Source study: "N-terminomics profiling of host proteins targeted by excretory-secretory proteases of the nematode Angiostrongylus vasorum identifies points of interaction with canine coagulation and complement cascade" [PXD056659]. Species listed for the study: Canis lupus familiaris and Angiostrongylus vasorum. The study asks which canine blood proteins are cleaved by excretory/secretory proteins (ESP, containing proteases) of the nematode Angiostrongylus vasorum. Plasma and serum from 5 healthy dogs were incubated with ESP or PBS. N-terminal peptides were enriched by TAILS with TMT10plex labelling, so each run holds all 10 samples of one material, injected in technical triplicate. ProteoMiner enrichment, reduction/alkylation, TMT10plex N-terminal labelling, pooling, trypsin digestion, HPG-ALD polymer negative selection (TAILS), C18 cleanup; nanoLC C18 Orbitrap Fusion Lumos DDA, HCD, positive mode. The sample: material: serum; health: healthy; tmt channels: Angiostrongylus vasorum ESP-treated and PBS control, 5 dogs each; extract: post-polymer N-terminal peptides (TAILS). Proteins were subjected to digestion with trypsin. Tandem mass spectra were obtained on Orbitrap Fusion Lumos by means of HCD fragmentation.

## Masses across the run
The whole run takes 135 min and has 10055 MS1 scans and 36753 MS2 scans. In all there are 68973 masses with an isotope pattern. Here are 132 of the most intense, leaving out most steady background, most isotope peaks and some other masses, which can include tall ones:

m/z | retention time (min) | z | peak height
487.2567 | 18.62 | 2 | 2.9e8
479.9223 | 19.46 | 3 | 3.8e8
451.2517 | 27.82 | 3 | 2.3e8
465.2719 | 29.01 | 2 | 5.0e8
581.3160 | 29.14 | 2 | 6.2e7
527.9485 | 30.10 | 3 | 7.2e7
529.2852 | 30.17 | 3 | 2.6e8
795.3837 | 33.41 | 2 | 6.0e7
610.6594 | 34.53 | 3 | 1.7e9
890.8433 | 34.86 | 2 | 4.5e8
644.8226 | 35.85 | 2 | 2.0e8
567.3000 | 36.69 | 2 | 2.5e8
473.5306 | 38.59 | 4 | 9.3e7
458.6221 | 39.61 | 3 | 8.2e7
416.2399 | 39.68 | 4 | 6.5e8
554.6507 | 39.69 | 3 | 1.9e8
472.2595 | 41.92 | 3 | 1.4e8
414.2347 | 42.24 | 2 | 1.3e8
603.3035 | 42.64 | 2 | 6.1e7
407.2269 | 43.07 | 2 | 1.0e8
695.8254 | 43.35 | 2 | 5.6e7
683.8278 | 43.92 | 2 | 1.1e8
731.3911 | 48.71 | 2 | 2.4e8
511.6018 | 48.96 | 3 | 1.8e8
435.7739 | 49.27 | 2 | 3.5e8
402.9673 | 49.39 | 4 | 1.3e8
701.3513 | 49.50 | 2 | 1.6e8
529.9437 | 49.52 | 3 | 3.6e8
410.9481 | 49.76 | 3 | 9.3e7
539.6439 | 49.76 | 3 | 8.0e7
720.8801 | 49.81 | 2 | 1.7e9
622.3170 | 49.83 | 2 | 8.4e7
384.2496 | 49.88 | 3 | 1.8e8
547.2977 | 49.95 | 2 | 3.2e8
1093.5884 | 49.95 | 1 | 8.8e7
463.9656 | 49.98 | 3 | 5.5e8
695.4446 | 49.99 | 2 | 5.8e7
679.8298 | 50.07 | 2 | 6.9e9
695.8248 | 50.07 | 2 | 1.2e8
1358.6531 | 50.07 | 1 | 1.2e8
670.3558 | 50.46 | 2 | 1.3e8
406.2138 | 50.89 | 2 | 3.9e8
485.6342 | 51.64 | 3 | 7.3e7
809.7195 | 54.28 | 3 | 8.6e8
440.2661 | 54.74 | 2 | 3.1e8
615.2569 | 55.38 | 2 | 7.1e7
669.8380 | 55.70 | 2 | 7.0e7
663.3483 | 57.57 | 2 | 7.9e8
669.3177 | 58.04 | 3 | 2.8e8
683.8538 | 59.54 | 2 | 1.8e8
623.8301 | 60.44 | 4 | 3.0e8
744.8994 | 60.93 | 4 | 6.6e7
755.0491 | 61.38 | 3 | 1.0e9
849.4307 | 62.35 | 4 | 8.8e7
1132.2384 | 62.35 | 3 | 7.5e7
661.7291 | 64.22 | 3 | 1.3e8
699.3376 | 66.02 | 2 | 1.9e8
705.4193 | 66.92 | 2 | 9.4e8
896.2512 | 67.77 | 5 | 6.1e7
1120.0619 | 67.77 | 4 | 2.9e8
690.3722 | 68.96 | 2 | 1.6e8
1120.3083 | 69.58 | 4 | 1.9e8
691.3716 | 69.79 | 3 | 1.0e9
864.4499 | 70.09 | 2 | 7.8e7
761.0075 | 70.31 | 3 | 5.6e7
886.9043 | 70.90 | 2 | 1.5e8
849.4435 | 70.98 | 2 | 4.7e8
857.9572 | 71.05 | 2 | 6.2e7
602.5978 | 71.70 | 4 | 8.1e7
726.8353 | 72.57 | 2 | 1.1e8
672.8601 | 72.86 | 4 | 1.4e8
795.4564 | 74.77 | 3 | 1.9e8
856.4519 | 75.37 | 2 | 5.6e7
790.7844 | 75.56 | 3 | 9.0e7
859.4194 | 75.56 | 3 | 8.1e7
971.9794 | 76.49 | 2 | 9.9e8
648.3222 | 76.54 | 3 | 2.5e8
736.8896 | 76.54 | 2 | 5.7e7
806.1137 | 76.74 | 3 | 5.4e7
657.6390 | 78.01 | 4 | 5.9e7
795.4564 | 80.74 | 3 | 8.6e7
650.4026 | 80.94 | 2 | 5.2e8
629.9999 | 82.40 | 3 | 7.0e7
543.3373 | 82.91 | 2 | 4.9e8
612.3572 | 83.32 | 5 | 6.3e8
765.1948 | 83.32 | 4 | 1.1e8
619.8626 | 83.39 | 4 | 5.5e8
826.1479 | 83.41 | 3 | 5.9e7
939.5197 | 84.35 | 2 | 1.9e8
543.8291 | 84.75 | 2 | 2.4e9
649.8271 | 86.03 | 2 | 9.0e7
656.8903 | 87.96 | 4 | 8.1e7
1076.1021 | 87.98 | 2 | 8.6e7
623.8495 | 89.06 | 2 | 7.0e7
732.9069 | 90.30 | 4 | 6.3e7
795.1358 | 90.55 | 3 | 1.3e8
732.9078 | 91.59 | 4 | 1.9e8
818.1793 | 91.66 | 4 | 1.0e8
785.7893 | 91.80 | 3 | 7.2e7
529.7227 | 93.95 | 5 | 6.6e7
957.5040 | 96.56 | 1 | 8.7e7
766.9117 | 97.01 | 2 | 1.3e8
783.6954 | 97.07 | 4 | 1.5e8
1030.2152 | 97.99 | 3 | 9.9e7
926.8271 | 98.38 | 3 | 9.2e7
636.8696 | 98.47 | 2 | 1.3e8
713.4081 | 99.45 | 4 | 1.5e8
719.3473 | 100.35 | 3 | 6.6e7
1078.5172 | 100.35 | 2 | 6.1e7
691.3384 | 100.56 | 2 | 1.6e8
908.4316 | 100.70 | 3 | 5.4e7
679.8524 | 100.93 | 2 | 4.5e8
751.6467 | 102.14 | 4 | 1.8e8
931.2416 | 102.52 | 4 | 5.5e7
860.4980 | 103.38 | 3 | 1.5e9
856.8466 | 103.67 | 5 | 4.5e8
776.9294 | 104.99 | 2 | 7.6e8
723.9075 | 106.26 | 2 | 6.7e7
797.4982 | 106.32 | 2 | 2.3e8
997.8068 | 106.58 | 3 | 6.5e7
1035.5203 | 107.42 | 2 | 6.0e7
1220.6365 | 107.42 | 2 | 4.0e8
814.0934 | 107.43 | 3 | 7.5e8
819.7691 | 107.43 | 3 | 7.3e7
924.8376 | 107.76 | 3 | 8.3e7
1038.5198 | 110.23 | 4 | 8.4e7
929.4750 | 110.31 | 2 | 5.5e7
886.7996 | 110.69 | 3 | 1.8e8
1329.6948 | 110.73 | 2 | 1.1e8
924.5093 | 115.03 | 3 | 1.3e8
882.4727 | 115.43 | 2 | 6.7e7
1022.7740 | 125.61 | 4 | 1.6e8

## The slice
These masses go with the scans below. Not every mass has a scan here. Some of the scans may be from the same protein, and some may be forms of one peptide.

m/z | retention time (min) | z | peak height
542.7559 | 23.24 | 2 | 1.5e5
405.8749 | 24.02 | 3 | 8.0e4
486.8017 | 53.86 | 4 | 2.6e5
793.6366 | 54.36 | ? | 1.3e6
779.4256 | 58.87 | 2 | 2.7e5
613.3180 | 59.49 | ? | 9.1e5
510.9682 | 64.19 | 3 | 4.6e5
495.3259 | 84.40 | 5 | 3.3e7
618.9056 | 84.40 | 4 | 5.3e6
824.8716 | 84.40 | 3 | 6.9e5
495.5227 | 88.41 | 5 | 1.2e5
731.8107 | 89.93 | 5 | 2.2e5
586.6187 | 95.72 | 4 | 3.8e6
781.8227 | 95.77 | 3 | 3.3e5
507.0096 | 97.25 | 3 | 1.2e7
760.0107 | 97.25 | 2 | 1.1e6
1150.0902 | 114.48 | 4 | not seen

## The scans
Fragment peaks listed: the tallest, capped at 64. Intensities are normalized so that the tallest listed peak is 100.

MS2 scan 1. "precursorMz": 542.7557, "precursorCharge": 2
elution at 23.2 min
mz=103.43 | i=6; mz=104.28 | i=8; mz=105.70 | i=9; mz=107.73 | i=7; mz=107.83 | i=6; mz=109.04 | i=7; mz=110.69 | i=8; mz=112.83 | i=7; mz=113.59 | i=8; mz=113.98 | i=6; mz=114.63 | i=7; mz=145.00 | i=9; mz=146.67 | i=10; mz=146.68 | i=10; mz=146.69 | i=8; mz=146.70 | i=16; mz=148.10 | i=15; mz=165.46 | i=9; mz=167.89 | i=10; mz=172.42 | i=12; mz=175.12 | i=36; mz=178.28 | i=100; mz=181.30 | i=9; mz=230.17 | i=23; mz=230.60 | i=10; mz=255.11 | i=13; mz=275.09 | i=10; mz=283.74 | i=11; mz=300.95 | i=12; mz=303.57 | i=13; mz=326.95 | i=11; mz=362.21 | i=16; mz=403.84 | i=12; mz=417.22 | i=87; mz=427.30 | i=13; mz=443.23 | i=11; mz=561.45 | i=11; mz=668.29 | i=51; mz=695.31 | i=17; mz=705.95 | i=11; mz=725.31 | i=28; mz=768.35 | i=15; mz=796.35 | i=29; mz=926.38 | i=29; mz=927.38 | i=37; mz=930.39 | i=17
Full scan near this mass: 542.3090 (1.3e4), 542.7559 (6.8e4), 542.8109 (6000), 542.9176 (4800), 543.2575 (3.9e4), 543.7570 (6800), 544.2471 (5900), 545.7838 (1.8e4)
Sequence: (tmt)-C(cam)YDGANR [very likely]
Peak identities: {"175.12": "y1", "417.22": "y4", "695.31": "y6", "668.29": "b3", "725.31": "b4", "796.35": "b5", "362.21": "a1", "768.35": "a5", "230.17": "intact tag"}

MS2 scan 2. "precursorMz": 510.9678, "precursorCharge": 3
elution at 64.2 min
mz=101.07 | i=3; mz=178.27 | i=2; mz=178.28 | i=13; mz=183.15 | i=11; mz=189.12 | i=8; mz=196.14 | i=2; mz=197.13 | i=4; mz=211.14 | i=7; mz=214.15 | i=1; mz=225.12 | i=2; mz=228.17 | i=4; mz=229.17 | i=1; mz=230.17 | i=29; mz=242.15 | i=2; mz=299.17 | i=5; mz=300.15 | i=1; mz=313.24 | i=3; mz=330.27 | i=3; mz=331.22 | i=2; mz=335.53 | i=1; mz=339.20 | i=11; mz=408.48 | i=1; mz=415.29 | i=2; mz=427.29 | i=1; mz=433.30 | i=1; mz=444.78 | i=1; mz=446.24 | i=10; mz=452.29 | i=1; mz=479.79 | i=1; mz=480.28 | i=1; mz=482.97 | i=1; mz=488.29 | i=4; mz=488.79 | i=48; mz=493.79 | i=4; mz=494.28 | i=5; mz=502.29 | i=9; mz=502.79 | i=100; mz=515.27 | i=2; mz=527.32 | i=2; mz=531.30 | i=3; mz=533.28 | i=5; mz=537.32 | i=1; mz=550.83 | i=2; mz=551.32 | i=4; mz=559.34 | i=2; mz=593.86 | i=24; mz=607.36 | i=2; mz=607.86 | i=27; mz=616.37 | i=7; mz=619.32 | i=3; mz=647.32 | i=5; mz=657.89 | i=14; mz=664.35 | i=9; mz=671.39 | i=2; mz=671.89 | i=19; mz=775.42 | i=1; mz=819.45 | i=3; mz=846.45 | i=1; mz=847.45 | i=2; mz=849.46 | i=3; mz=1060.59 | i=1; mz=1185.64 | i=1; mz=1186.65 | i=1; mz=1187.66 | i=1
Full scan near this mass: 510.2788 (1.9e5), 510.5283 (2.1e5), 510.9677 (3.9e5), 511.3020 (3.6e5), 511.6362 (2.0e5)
Sequence: (tmt)-TDSNK(tmt)PLQLG [near certain]
Peak identities: {"189.12": "y2", "527.32": "y5", "331.22": "b1", "446.24": "b2", "533.28": "b3", "647.32": "b4", "502.79": "b5++", "551.32": "b6++", "607.86": "b7++", "671.89": "b8++", "299.17": "y3-H2O", "300.15": "y3-NH3", "515.27": "b3-H2O", "493.79": "b5-H2O++", "494.28": "b5-NH3++", "619.32": "a4", "183.15": "internal PL-CO", "211.14": "internal PL", "214.15": "internal LQ-CO", "242.15": "internal LQ", "339.20": "internal PLQ", "452.29": "internal PLQL", "559.34": "internal SNK(tmt)", "101.07": "immonium Q", "230.17": "intact tag"}

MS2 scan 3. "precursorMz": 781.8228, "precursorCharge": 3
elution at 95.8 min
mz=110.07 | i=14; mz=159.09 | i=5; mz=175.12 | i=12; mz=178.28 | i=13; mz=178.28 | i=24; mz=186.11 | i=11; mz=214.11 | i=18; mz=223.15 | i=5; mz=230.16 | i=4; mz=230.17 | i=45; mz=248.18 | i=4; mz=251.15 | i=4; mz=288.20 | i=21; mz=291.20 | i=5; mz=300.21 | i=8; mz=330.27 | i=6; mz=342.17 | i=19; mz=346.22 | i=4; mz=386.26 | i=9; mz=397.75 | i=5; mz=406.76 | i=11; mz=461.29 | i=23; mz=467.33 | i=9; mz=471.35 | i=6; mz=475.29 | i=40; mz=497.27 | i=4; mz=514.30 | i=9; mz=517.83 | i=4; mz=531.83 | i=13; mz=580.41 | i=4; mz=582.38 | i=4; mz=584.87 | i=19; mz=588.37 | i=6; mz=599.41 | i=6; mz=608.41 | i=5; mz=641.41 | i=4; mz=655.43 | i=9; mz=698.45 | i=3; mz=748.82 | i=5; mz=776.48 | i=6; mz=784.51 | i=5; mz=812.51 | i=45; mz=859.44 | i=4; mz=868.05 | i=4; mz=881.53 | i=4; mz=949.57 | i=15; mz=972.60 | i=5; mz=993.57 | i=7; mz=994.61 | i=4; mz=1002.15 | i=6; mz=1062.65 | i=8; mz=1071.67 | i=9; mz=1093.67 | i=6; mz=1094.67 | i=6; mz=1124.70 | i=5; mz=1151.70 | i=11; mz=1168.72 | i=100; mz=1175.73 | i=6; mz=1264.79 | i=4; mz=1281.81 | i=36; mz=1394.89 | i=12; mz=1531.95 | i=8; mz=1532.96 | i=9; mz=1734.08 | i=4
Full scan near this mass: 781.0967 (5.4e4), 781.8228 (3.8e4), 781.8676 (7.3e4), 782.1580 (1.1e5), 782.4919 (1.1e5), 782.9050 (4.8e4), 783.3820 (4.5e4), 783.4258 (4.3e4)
Sequence: (tmt)-LQIK(succ)HLLPVTK(tmt)PEIR [very likely]
Peak identities: {"175.12": "y1", "288.20": "y2", "514.30": "y4", "972.60": "y6", "1071.67": "y7", "1168.72": "y8", "584.87": "y8++", "1281.81": "y9", "641.41": "y9++", "1394.89": "y10", "1531.95": "y11", "812.51": "b4", "406.76": "b4++", "949.57": "b5", "475.29": "b5++", "1062.65": "b6", "531.83": "b6++", "1175.73": "b7", "588.37": "b7++", "497.27": "y4-NH3", "1151.70": "y8-NH3", "1264.79": "y9-NH3", "397.75": "b4-H2O++", "784.51": "a4", "223.15": "internal HL-CO", "251.15": "internal HL", "461.29": "internal HLLP", "655.43": "internal PVTK(tmt)", "881.53": "internal PVTK(tmt)PE", "110.07": "immonium H", "230.17": "intact tag", "1532.96": "y11 isotope"}

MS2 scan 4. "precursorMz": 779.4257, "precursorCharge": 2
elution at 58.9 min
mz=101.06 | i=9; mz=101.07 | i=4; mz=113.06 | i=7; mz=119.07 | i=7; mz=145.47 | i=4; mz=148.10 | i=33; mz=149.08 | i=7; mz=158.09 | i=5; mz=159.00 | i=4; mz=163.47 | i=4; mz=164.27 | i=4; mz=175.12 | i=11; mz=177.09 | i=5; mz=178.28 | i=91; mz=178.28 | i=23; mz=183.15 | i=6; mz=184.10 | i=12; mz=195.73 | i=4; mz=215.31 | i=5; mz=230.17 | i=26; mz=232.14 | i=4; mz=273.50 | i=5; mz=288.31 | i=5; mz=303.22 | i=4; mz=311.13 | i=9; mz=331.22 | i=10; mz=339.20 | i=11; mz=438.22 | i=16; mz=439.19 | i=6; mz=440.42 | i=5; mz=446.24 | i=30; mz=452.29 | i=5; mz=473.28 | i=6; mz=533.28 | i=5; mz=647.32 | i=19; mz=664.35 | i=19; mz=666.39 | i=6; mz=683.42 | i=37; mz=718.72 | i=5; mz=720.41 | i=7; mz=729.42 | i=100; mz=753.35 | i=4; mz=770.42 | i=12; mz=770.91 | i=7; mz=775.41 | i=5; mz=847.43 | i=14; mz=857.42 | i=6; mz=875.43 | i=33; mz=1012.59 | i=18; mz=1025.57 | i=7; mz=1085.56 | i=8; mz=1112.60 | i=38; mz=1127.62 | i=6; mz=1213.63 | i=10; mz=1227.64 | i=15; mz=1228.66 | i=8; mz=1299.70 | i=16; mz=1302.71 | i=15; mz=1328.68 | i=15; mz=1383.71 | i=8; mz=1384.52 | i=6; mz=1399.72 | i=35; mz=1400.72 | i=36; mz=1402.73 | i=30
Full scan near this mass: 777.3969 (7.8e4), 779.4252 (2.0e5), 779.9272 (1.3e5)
Against scan 2, this peptide measures about 26.96 Da heavier. The peaks in common include that scan's b1, b2, b3 and b4.
Sequence: (tmt)-TDSNK(succ)PLQLGR [very likely]
Peak identities: {"175.12": "y1", "232.14": "y2", "473.28": "y4", "683.42": "y6", "1025.57": "y8", "1112.60": "y9", "1227.64": "y10", "331.22": "b1", "446.24": "b2", "533.28": "b3", "647.32": "b4", "875.43": "b5", "438.22": "b5++", "1085.56": "b7", "1213.63": "b8", "158.09": "y1-NH3", "666.39": "y6-NH3", "857.42": "b5-H2O", "303.22": "a1", "847.43": "a5", "770.42": "precursor-H2O++", "770.91": "precursor-NH3++", "339.20": "internal PLQ", "452.29": "internal PLQL", "101.07": "immonium Q", "230.17": "intact tag"}

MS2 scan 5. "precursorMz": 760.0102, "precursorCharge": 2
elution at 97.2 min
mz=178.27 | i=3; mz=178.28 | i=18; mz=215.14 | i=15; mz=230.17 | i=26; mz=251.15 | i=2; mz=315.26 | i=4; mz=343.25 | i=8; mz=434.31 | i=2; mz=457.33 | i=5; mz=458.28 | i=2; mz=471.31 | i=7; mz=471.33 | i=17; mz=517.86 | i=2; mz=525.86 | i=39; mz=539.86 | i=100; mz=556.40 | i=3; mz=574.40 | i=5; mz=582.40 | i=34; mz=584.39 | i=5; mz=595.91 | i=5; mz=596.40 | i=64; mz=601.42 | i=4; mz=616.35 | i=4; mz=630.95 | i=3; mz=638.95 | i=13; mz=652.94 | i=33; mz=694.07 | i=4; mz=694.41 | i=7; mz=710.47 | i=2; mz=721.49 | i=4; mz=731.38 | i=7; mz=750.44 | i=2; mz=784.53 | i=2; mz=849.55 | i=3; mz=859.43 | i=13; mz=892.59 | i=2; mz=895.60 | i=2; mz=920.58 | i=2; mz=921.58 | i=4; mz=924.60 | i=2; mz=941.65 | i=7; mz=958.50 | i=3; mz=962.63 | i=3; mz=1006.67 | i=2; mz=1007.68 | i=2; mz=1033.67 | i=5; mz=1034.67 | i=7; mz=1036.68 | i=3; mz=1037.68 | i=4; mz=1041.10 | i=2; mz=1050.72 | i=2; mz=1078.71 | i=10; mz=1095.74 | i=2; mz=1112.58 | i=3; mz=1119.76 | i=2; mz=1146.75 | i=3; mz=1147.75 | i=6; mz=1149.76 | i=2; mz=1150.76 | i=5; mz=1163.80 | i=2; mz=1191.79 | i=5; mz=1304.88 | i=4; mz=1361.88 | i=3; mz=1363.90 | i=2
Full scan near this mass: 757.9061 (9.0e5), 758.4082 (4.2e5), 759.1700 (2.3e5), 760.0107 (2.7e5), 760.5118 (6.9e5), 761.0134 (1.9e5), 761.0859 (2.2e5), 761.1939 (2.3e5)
Sequence: (tmt)-LQIK(tmt)HLLPV [near certain]
Peak identities: {"215.14": "y2", "343.25": "b1", "471.31": "b2", "584.39": "b3", "941.65": "b4", "471.33": "b4++", "1078.71": "b5", "539.86": "b5++", "1191.79": "b6", "596.40": "b6++", "1304.88": "b7", "652.94": "b7++", "315.26": "a1", "556.40": "a3", "1050.72": "a5", "1163.80": "a6", "251.15": "internal HL", "721.49": "internal IK(tmt)HL", "230.17": "intact tag"}

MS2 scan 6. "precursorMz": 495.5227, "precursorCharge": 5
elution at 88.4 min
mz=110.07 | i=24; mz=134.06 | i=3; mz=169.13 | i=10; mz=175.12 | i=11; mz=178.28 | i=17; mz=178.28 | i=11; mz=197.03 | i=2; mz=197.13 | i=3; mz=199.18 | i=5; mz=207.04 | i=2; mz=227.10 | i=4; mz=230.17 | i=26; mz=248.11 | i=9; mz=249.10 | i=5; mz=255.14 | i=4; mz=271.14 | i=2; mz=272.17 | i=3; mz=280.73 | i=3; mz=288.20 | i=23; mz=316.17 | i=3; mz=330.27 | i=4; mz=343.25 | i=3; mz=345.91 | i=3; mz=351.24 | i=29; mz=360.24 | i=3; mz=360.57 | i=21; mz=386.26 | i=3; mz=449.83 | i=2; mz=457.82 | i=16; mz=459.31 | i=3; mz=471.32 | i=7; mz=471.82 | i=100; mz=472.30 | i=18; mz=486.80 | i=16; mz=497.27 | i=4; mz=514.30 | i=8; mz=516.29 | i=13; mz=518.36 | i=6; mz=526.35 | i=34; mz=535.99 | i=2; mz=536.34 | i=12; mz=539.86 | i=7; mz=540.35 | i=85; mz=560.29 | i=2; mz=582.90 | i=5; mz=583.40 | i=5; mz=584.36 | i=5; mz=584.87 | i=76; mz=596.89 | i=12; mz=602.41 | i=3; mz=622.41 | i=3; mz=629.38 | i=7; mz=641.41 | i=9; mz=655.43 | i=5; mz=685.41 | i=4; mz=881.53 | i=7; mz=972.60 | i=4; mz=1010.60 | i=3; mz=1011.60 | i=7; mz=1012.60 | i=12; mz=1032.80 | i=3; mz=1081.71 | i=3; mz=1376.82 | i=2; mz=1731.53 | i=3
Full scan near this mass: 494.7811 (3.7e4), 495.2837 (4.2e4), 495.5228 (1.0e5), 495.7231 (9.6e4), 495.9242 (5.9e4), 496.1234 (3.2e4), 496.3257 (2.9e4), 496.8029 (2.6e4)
Relative to scan 3, this peptide measures about 130.13 Da heavier. Recurring here: scan 3's y1, y2, y4, y6, y8++ and y9++. Shifted by that mass, divided by the ion's charge: that scan's b4++ to 471.82, b5++ to 540.35, b6++ to 596.89.
Sequence: (tmt)-LQ(deam)IK(tmt)HLLPVTK(tmt)PEIR [near certain]
Peak identities: {"175.12": "y1", "288.20": "y2", "514.30": "y4", "972.60": "y6", "486.80": "y6++", "536.34": "y7++", "584.87": "y8++", "641.41": "y9++", "343.25": "b1", "472.30": "b2", "471.82": "b4++", "540.35": "b5++", "360.57": "b5+++", "596.89": "b6++", "497.27": "y4-NH3", "169.13": "internal PV-CO", "197.13": "internal PV", "227.10": "internal PE", "459.31": "internal TK(tmt)", "584.36": "internal K(tmt)PE", "655.43": "internal PVTK(tmt)", "685.41": "internal TK(tmt)PE", "881.53": "internal PVTK(tmt)PE", "110.07": "immonium H", "230.17": "intact tag"}

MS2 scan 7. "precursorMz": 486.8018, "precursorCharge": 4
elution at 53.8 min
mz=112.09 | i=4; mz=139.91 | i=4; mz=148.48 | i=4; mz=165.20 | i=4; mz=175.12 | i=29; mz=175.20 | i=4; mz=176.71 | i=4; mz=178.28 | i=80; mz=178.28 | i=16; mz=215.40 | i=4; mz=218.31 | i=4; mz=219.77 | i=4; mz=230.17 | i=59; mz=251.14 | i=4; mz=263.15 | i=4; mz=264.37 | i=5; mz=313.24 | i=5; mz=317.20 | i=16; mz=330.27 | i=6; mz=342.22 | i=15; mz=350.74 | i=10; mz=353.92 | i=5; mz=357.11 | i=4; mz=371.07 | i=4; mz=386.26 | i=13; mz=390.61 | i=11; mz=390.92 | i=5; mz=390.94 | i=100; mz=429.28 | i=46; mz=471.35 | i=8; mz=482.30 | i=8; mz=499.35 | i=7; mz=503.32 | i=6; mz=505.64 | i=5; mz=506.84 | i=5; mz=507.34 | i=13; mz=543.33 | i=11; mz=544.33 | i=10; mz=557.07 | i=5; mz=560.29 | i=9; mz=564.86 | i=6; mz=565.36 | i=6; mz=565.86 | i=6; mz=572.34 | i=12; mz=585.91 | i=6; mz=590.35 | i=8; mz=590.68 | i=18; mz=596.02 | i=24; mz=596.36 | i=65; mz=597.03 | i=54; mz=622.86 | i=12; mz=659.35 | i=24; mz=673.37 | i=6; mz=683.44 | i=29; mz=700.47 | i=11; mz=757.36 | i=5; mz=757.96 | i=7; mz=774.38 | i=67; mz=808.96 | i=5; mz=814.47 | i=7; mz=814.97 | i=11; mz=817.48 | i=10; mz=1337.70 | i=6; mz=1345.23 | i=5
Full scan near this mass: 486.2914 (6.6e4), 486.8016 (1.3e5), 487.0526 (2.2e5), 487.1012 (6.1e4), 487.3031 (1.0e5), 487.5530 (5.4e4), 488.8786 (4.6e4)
Sequence: (tmt)-SLNDDLK(tmt)PAK(tmt)R [near certain]
Peak identities: {"175.12": "y1", "700.47": "y4", "350.74": "y4++", "585.91": "y6++", "390.94": "y6+++", "429.28": "y7+++", "757.96": "y9++", "505.64": "y9+++", "543.33": "y10+++", "317.20": "b1", "544.33": "b3", "659.35": "b4", "774.38": "b5", "622.86": "b7++", "683.44": "y4-NH3", "342.22": "y4-NH3++", "757.36": "b5-NH3", "482.30": "precursor-H2O++++", "471.35": "internal LK(tmt)", "112.09": "immonium R-NH3", "230.17": "intact tag"}

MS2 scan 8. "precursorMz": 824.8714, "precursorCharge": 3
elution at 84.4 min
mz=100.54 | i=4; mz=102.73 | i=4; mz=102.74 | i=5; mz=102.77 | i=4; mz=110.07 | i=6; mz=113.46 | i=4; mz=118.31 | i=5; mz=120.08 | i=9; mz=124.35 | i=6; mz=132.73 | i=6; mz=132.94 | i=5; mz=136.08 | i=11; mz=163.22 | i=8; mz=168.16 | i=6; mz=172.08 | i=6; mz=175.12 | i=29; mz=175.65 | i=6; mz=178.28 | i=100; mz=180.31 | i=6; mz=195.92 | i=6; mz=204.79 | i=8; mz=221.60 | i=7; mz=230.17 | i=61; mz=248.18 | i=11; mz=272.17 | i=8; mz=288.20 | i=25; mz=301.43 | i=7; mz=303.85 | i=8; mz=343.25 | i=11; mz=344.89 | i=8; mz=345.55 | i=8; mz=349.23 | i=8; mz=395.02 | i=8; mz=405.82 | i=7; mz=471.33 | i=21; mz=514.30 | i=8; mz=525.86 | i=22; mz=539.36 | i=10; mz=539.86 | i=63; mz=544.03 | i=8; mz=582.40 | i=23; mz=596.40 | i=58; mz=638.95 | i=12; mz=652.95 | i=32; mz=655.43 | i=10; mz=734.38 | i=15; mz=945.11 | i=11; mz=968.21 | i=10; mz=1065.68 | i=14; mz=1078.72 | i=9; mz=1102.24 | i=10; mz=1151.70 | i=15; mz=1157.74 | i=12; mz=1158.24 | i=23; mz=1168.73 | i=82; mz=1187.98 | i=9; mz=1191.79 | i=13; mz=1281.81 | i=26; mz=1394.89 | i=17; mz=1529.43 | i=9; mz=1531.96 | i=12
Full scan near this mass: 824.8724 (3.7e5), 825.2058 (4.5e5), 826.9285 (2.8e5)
Compared with scan 6, this peptide measures about 0.98 Da lighter. Shared peaks include scan 6's b1, y1, y2 and y4. Shifted by that mass, divided by the ion's charge: that scan's b4++ to 471.33, b5++ to 539.86, b6++ to 596.40.
Sequence: (tmt)-LQIK(tmt)HLLPVTK(tmt)PEIR [near certain]
Peak identities: {"175.12": "y1", "288.20": "y2", "514.30": "y4", "1168.73": "y8", "1281.81": "y9", "1394.89": "y10", "1531.96": "y11", "945.11": "y12++", "1065.68": "y14++", "343.25": "b1", "471.33": "b4++", "1078.72": "b5", "539.86": "b5++", "1191.79": "b6", "596.40": "b6++", "652.95": "b7++", "1151.70": "y8-NH3", "655.43": "internal PVTK(tmt)", "110.07": "immonium H", "230.17": "intact tag"}

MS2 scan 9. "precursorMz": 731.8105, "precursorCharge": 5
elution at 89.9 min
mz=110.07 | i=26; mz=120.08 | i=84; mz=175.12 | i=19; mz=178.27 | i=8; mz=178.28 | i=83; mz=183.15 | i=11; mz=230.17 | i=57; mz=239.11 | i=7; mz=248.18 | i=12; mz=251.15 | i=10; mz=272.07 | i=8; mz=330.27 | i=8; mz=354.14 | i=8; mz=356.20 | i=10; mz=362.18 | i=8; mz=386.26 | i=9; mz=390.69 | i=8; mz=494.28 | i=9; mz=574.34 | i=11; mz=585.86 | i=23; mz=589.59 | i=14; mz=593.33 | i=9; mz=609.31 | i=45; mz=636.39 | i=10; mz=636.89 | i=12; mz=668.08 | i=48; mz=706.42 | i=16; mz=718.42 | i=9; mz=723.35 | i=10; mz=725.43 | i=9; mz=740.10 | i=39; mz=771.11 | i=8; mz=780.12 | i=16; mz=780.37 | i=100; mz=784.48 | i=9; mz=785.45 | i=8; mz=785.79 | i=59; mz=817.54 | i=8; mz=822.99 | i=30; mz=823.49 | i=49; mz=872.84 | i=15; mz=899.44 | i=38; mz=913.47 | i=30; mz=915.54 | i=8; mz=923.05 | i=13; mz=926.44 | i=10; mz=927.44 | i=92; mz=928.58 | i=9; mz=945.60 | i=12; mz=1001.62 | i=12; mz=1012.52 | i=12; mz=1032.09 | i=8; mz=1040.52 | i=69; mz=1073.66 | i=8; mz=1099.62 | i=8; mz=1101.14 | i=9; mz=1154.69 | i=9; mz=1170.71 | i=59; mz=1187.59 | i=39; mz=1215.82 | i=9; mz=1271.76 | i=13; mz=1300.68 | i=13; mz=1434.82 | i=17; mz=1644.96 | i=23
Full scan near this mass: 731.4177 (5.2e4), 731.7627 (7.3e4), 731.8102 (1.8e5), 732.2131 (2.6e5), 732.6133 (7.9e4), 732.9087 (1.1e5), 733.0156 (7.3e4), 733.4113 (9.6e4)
Sequence: (tmt)-TYDNGFLFIHTDK(tmt)PIYTPQQSVK(tmt)VR [near certain]
Peak identities: {"175.12": "y1", "817.54": "y5", "945.60": "y6", "1073.66": "y7", "1170.71": "y8", "585.86": "y8++", "1271.76": "y9", "636.39": "y9++", "1434.82": "y10", "1644.96": "y12", "822.99": "y12++", "1001.62": "y13++", "668.08": "y13+++", "706.42": "y14+++", "740.10": "y15+++", "785.79": "y16+++", "823.49": "y17+++", "494.28": "b2", "609.31": "b3", "723.35": "b4", "780.37": "b5", "927.44": "b6", "1040.52": "b7", "1187.59": "b8", "1300.68": "b9", "1101.14": "y15-NH3++", "899.44": "a6", "1012.52": "a7", "239.11": "internal HT", "251.15": "internal IH", "354.14": "internal HTD", "574.34": "internal TDK(tmt)", "110.07": "immonium H", "120.08": "immonium F", "230.17": "intact tag", "636.89": "y9++ isotope"}

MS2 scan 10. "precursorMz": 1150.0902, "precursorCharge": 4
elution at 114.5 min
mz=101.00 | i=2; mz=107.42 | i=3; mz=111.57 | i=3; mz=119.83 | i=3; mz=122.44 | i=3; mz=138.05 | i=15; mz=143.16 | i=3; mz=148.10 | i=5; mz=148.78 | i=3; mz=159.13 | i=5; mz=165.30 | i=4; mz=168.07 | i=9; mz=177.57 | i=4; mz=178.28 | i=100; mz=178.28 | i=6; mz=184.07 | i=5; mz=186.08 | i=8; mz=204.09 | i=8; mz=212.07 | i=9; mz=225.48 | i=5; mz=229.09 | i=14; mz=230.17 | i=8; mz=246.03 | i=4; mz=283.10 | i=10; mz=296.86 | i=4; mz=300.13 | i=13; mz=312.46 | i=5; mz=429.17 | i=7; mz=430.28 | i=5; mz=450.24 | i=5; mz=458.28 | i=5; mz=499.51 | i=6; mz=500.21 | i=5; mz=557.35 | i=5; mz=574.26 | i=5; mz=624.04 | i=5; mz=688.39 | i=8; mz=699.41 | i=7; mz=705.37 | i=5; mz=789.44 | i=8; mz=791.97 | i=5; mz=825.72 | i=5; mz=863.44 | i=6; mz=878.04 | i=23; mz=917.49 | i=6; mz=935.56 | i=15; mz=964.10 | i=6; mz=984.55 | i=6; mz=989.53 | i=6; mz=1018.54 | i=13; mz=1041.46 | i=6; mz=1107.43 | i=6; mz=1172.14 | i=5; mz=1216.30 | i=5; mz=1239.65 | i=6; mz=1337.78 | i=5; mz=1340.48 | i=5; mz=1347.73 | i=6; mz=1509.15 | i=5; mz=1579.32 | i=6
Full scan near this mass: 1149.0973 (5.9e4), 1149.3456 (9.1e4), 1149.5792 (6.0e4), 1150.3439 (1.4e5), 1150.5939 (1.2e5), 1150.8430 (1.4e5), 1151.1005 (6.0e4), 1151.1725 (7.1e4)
Sequence: NNAEVFYLAGLTFLTNANADDTQEDDK(tmt)PC(cam)K(tmt)EILRPR [very likely]
Peak identities: {"699.41": "y9++", "878.04": "y10++", "935.56": "y11++", "624.04": "y11+++", "1172.14": "y15++", "1579.32": "y23++", "1216.30": "y28+++", "229.09": "b2", "300.13": "b3", "429.17": "b4", "984.55": "y12-NH3++", "212.07": "b2-NH3", "283.10": "b3-NH3", "230.17": "intact tag"}

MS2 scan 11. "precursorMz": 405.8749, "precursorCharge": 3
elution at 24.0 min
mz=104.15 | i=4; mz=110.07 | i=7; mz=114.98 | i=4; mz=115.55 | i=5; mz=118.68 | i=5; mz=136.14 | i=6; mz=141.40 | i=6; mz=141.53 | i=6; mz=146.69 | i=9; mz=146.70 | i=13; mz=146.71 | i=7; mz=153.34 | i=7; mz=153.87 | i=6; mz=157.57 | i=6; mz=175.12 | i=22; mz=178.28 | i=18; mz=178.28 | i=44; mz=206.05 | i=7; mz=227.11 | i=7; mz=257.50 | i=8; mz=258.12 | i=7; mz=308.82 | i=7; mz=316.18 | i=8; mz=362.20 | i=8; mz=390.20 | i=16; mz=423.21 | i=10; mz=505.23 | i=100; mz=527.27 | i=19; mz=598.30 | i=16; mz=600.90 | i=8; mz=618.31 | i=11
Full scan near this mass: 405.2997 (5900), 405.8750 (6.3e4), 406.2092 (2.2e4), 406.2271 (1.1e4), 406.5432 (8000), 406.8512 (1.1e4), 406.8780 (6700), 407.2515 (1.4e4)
Sequence: (tmt)-C(cam)DIASQHR [near certain]
Peak identities: {"175.12": "y1", "527.27": "y4", "598.30": "y5", "390.20": "b1", "505.23": "b2", "618.31": "b3", "423.21": "y3-NH3", "362.20": "a1", "110.07": "immonium H"}

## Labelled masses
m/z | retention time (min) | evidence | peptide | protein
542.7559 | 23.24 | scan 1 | (tmt)-C(cam)YDGANR | Complement C5 (A0A8I3NVC1)
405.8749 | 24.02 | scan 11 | (tmt)-C(cam)DIASQHR | Complement C5 (A0A8I3NVC1)
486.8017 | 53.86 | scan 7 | (tmt)-SLNDDLK(tmt)PAK(tmt)R | Complement C5 (A0A8I3NVC1)
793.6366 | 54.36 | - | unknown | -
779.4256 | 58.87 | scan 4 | (tmt)-TDSNK(succ)PLQLGR | Complement C5 (A0A8I3NVC1)
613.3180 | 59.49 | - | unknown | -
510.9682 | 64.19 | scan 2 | (tmt)-TDSNK(tmt)PLQLG | Complement C5 (A0A8I3NVC1)
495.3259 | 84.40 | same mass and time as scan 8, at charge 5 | (tmt)-LQIK(tmt)HLLPVTK(tmt)PEIR | Complement C5 (A0A8I3NVC1)
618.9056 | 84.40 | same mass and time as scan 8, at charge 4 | (tmt)-LQIK(tmt)HLLPVTK(tmt)PEIR | Complement C5 (A0A8I3NVC1)
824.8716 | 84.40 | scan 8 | (tmt)-LQIK(tmt)HLLPVTK(tmt)PEIR | Complement C5 (A0A8I3NVC1)
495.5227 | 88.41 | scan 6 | (tmt)-LQ(deam)IK(tmt)HLLPVTK(tmt)PEIR | Complement C5 (A0A8I3NVC1)
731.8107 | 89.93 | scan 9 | (tmt)-TYDNGFLFIHTDK(tmt)PIYTPQQSVK(tmt)VR | Complement C5 (A0A8I3NVC1)
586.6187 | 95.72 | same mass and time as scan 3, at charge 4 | (tmt)-LQIK(succ)HLLPVTK(tmt)PEIR | Complement C5 (A0A8I3NVC1)
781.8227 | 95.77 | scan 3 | (tmt)-LQIK(succ)HLLPVTK(tmt)PEIR | Complement C5 (A0A8I3NVC1)
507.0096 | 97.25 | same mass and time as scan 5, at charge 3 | (tmt)-LQIK(tmt)HLLPV | Complement C5 (A0A8I3NVC1)
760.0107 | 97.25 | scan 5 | (tmt)-LQIK(tmt)HLLPV | Complement C5 (A0A8I3NVC1)
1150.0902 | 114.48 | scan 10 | NNAEVFYLAGLTFLTNANADDTQEDDK(tmt)PC(cam)K(tmt)EILRPR | Complement C5 (A0A8I3NVC1)

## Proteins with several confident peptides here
- Scans 1, 2, 3, 4, 5, 6, 7, 8, 9, 10 and 11: 9 peptides of Complement C5 (C5, A0A8I3NVC1, Canis lupus). These scans cover residues 120-144, 147-157, 641-676, 699-705 and 732-765 of its 1680 residues.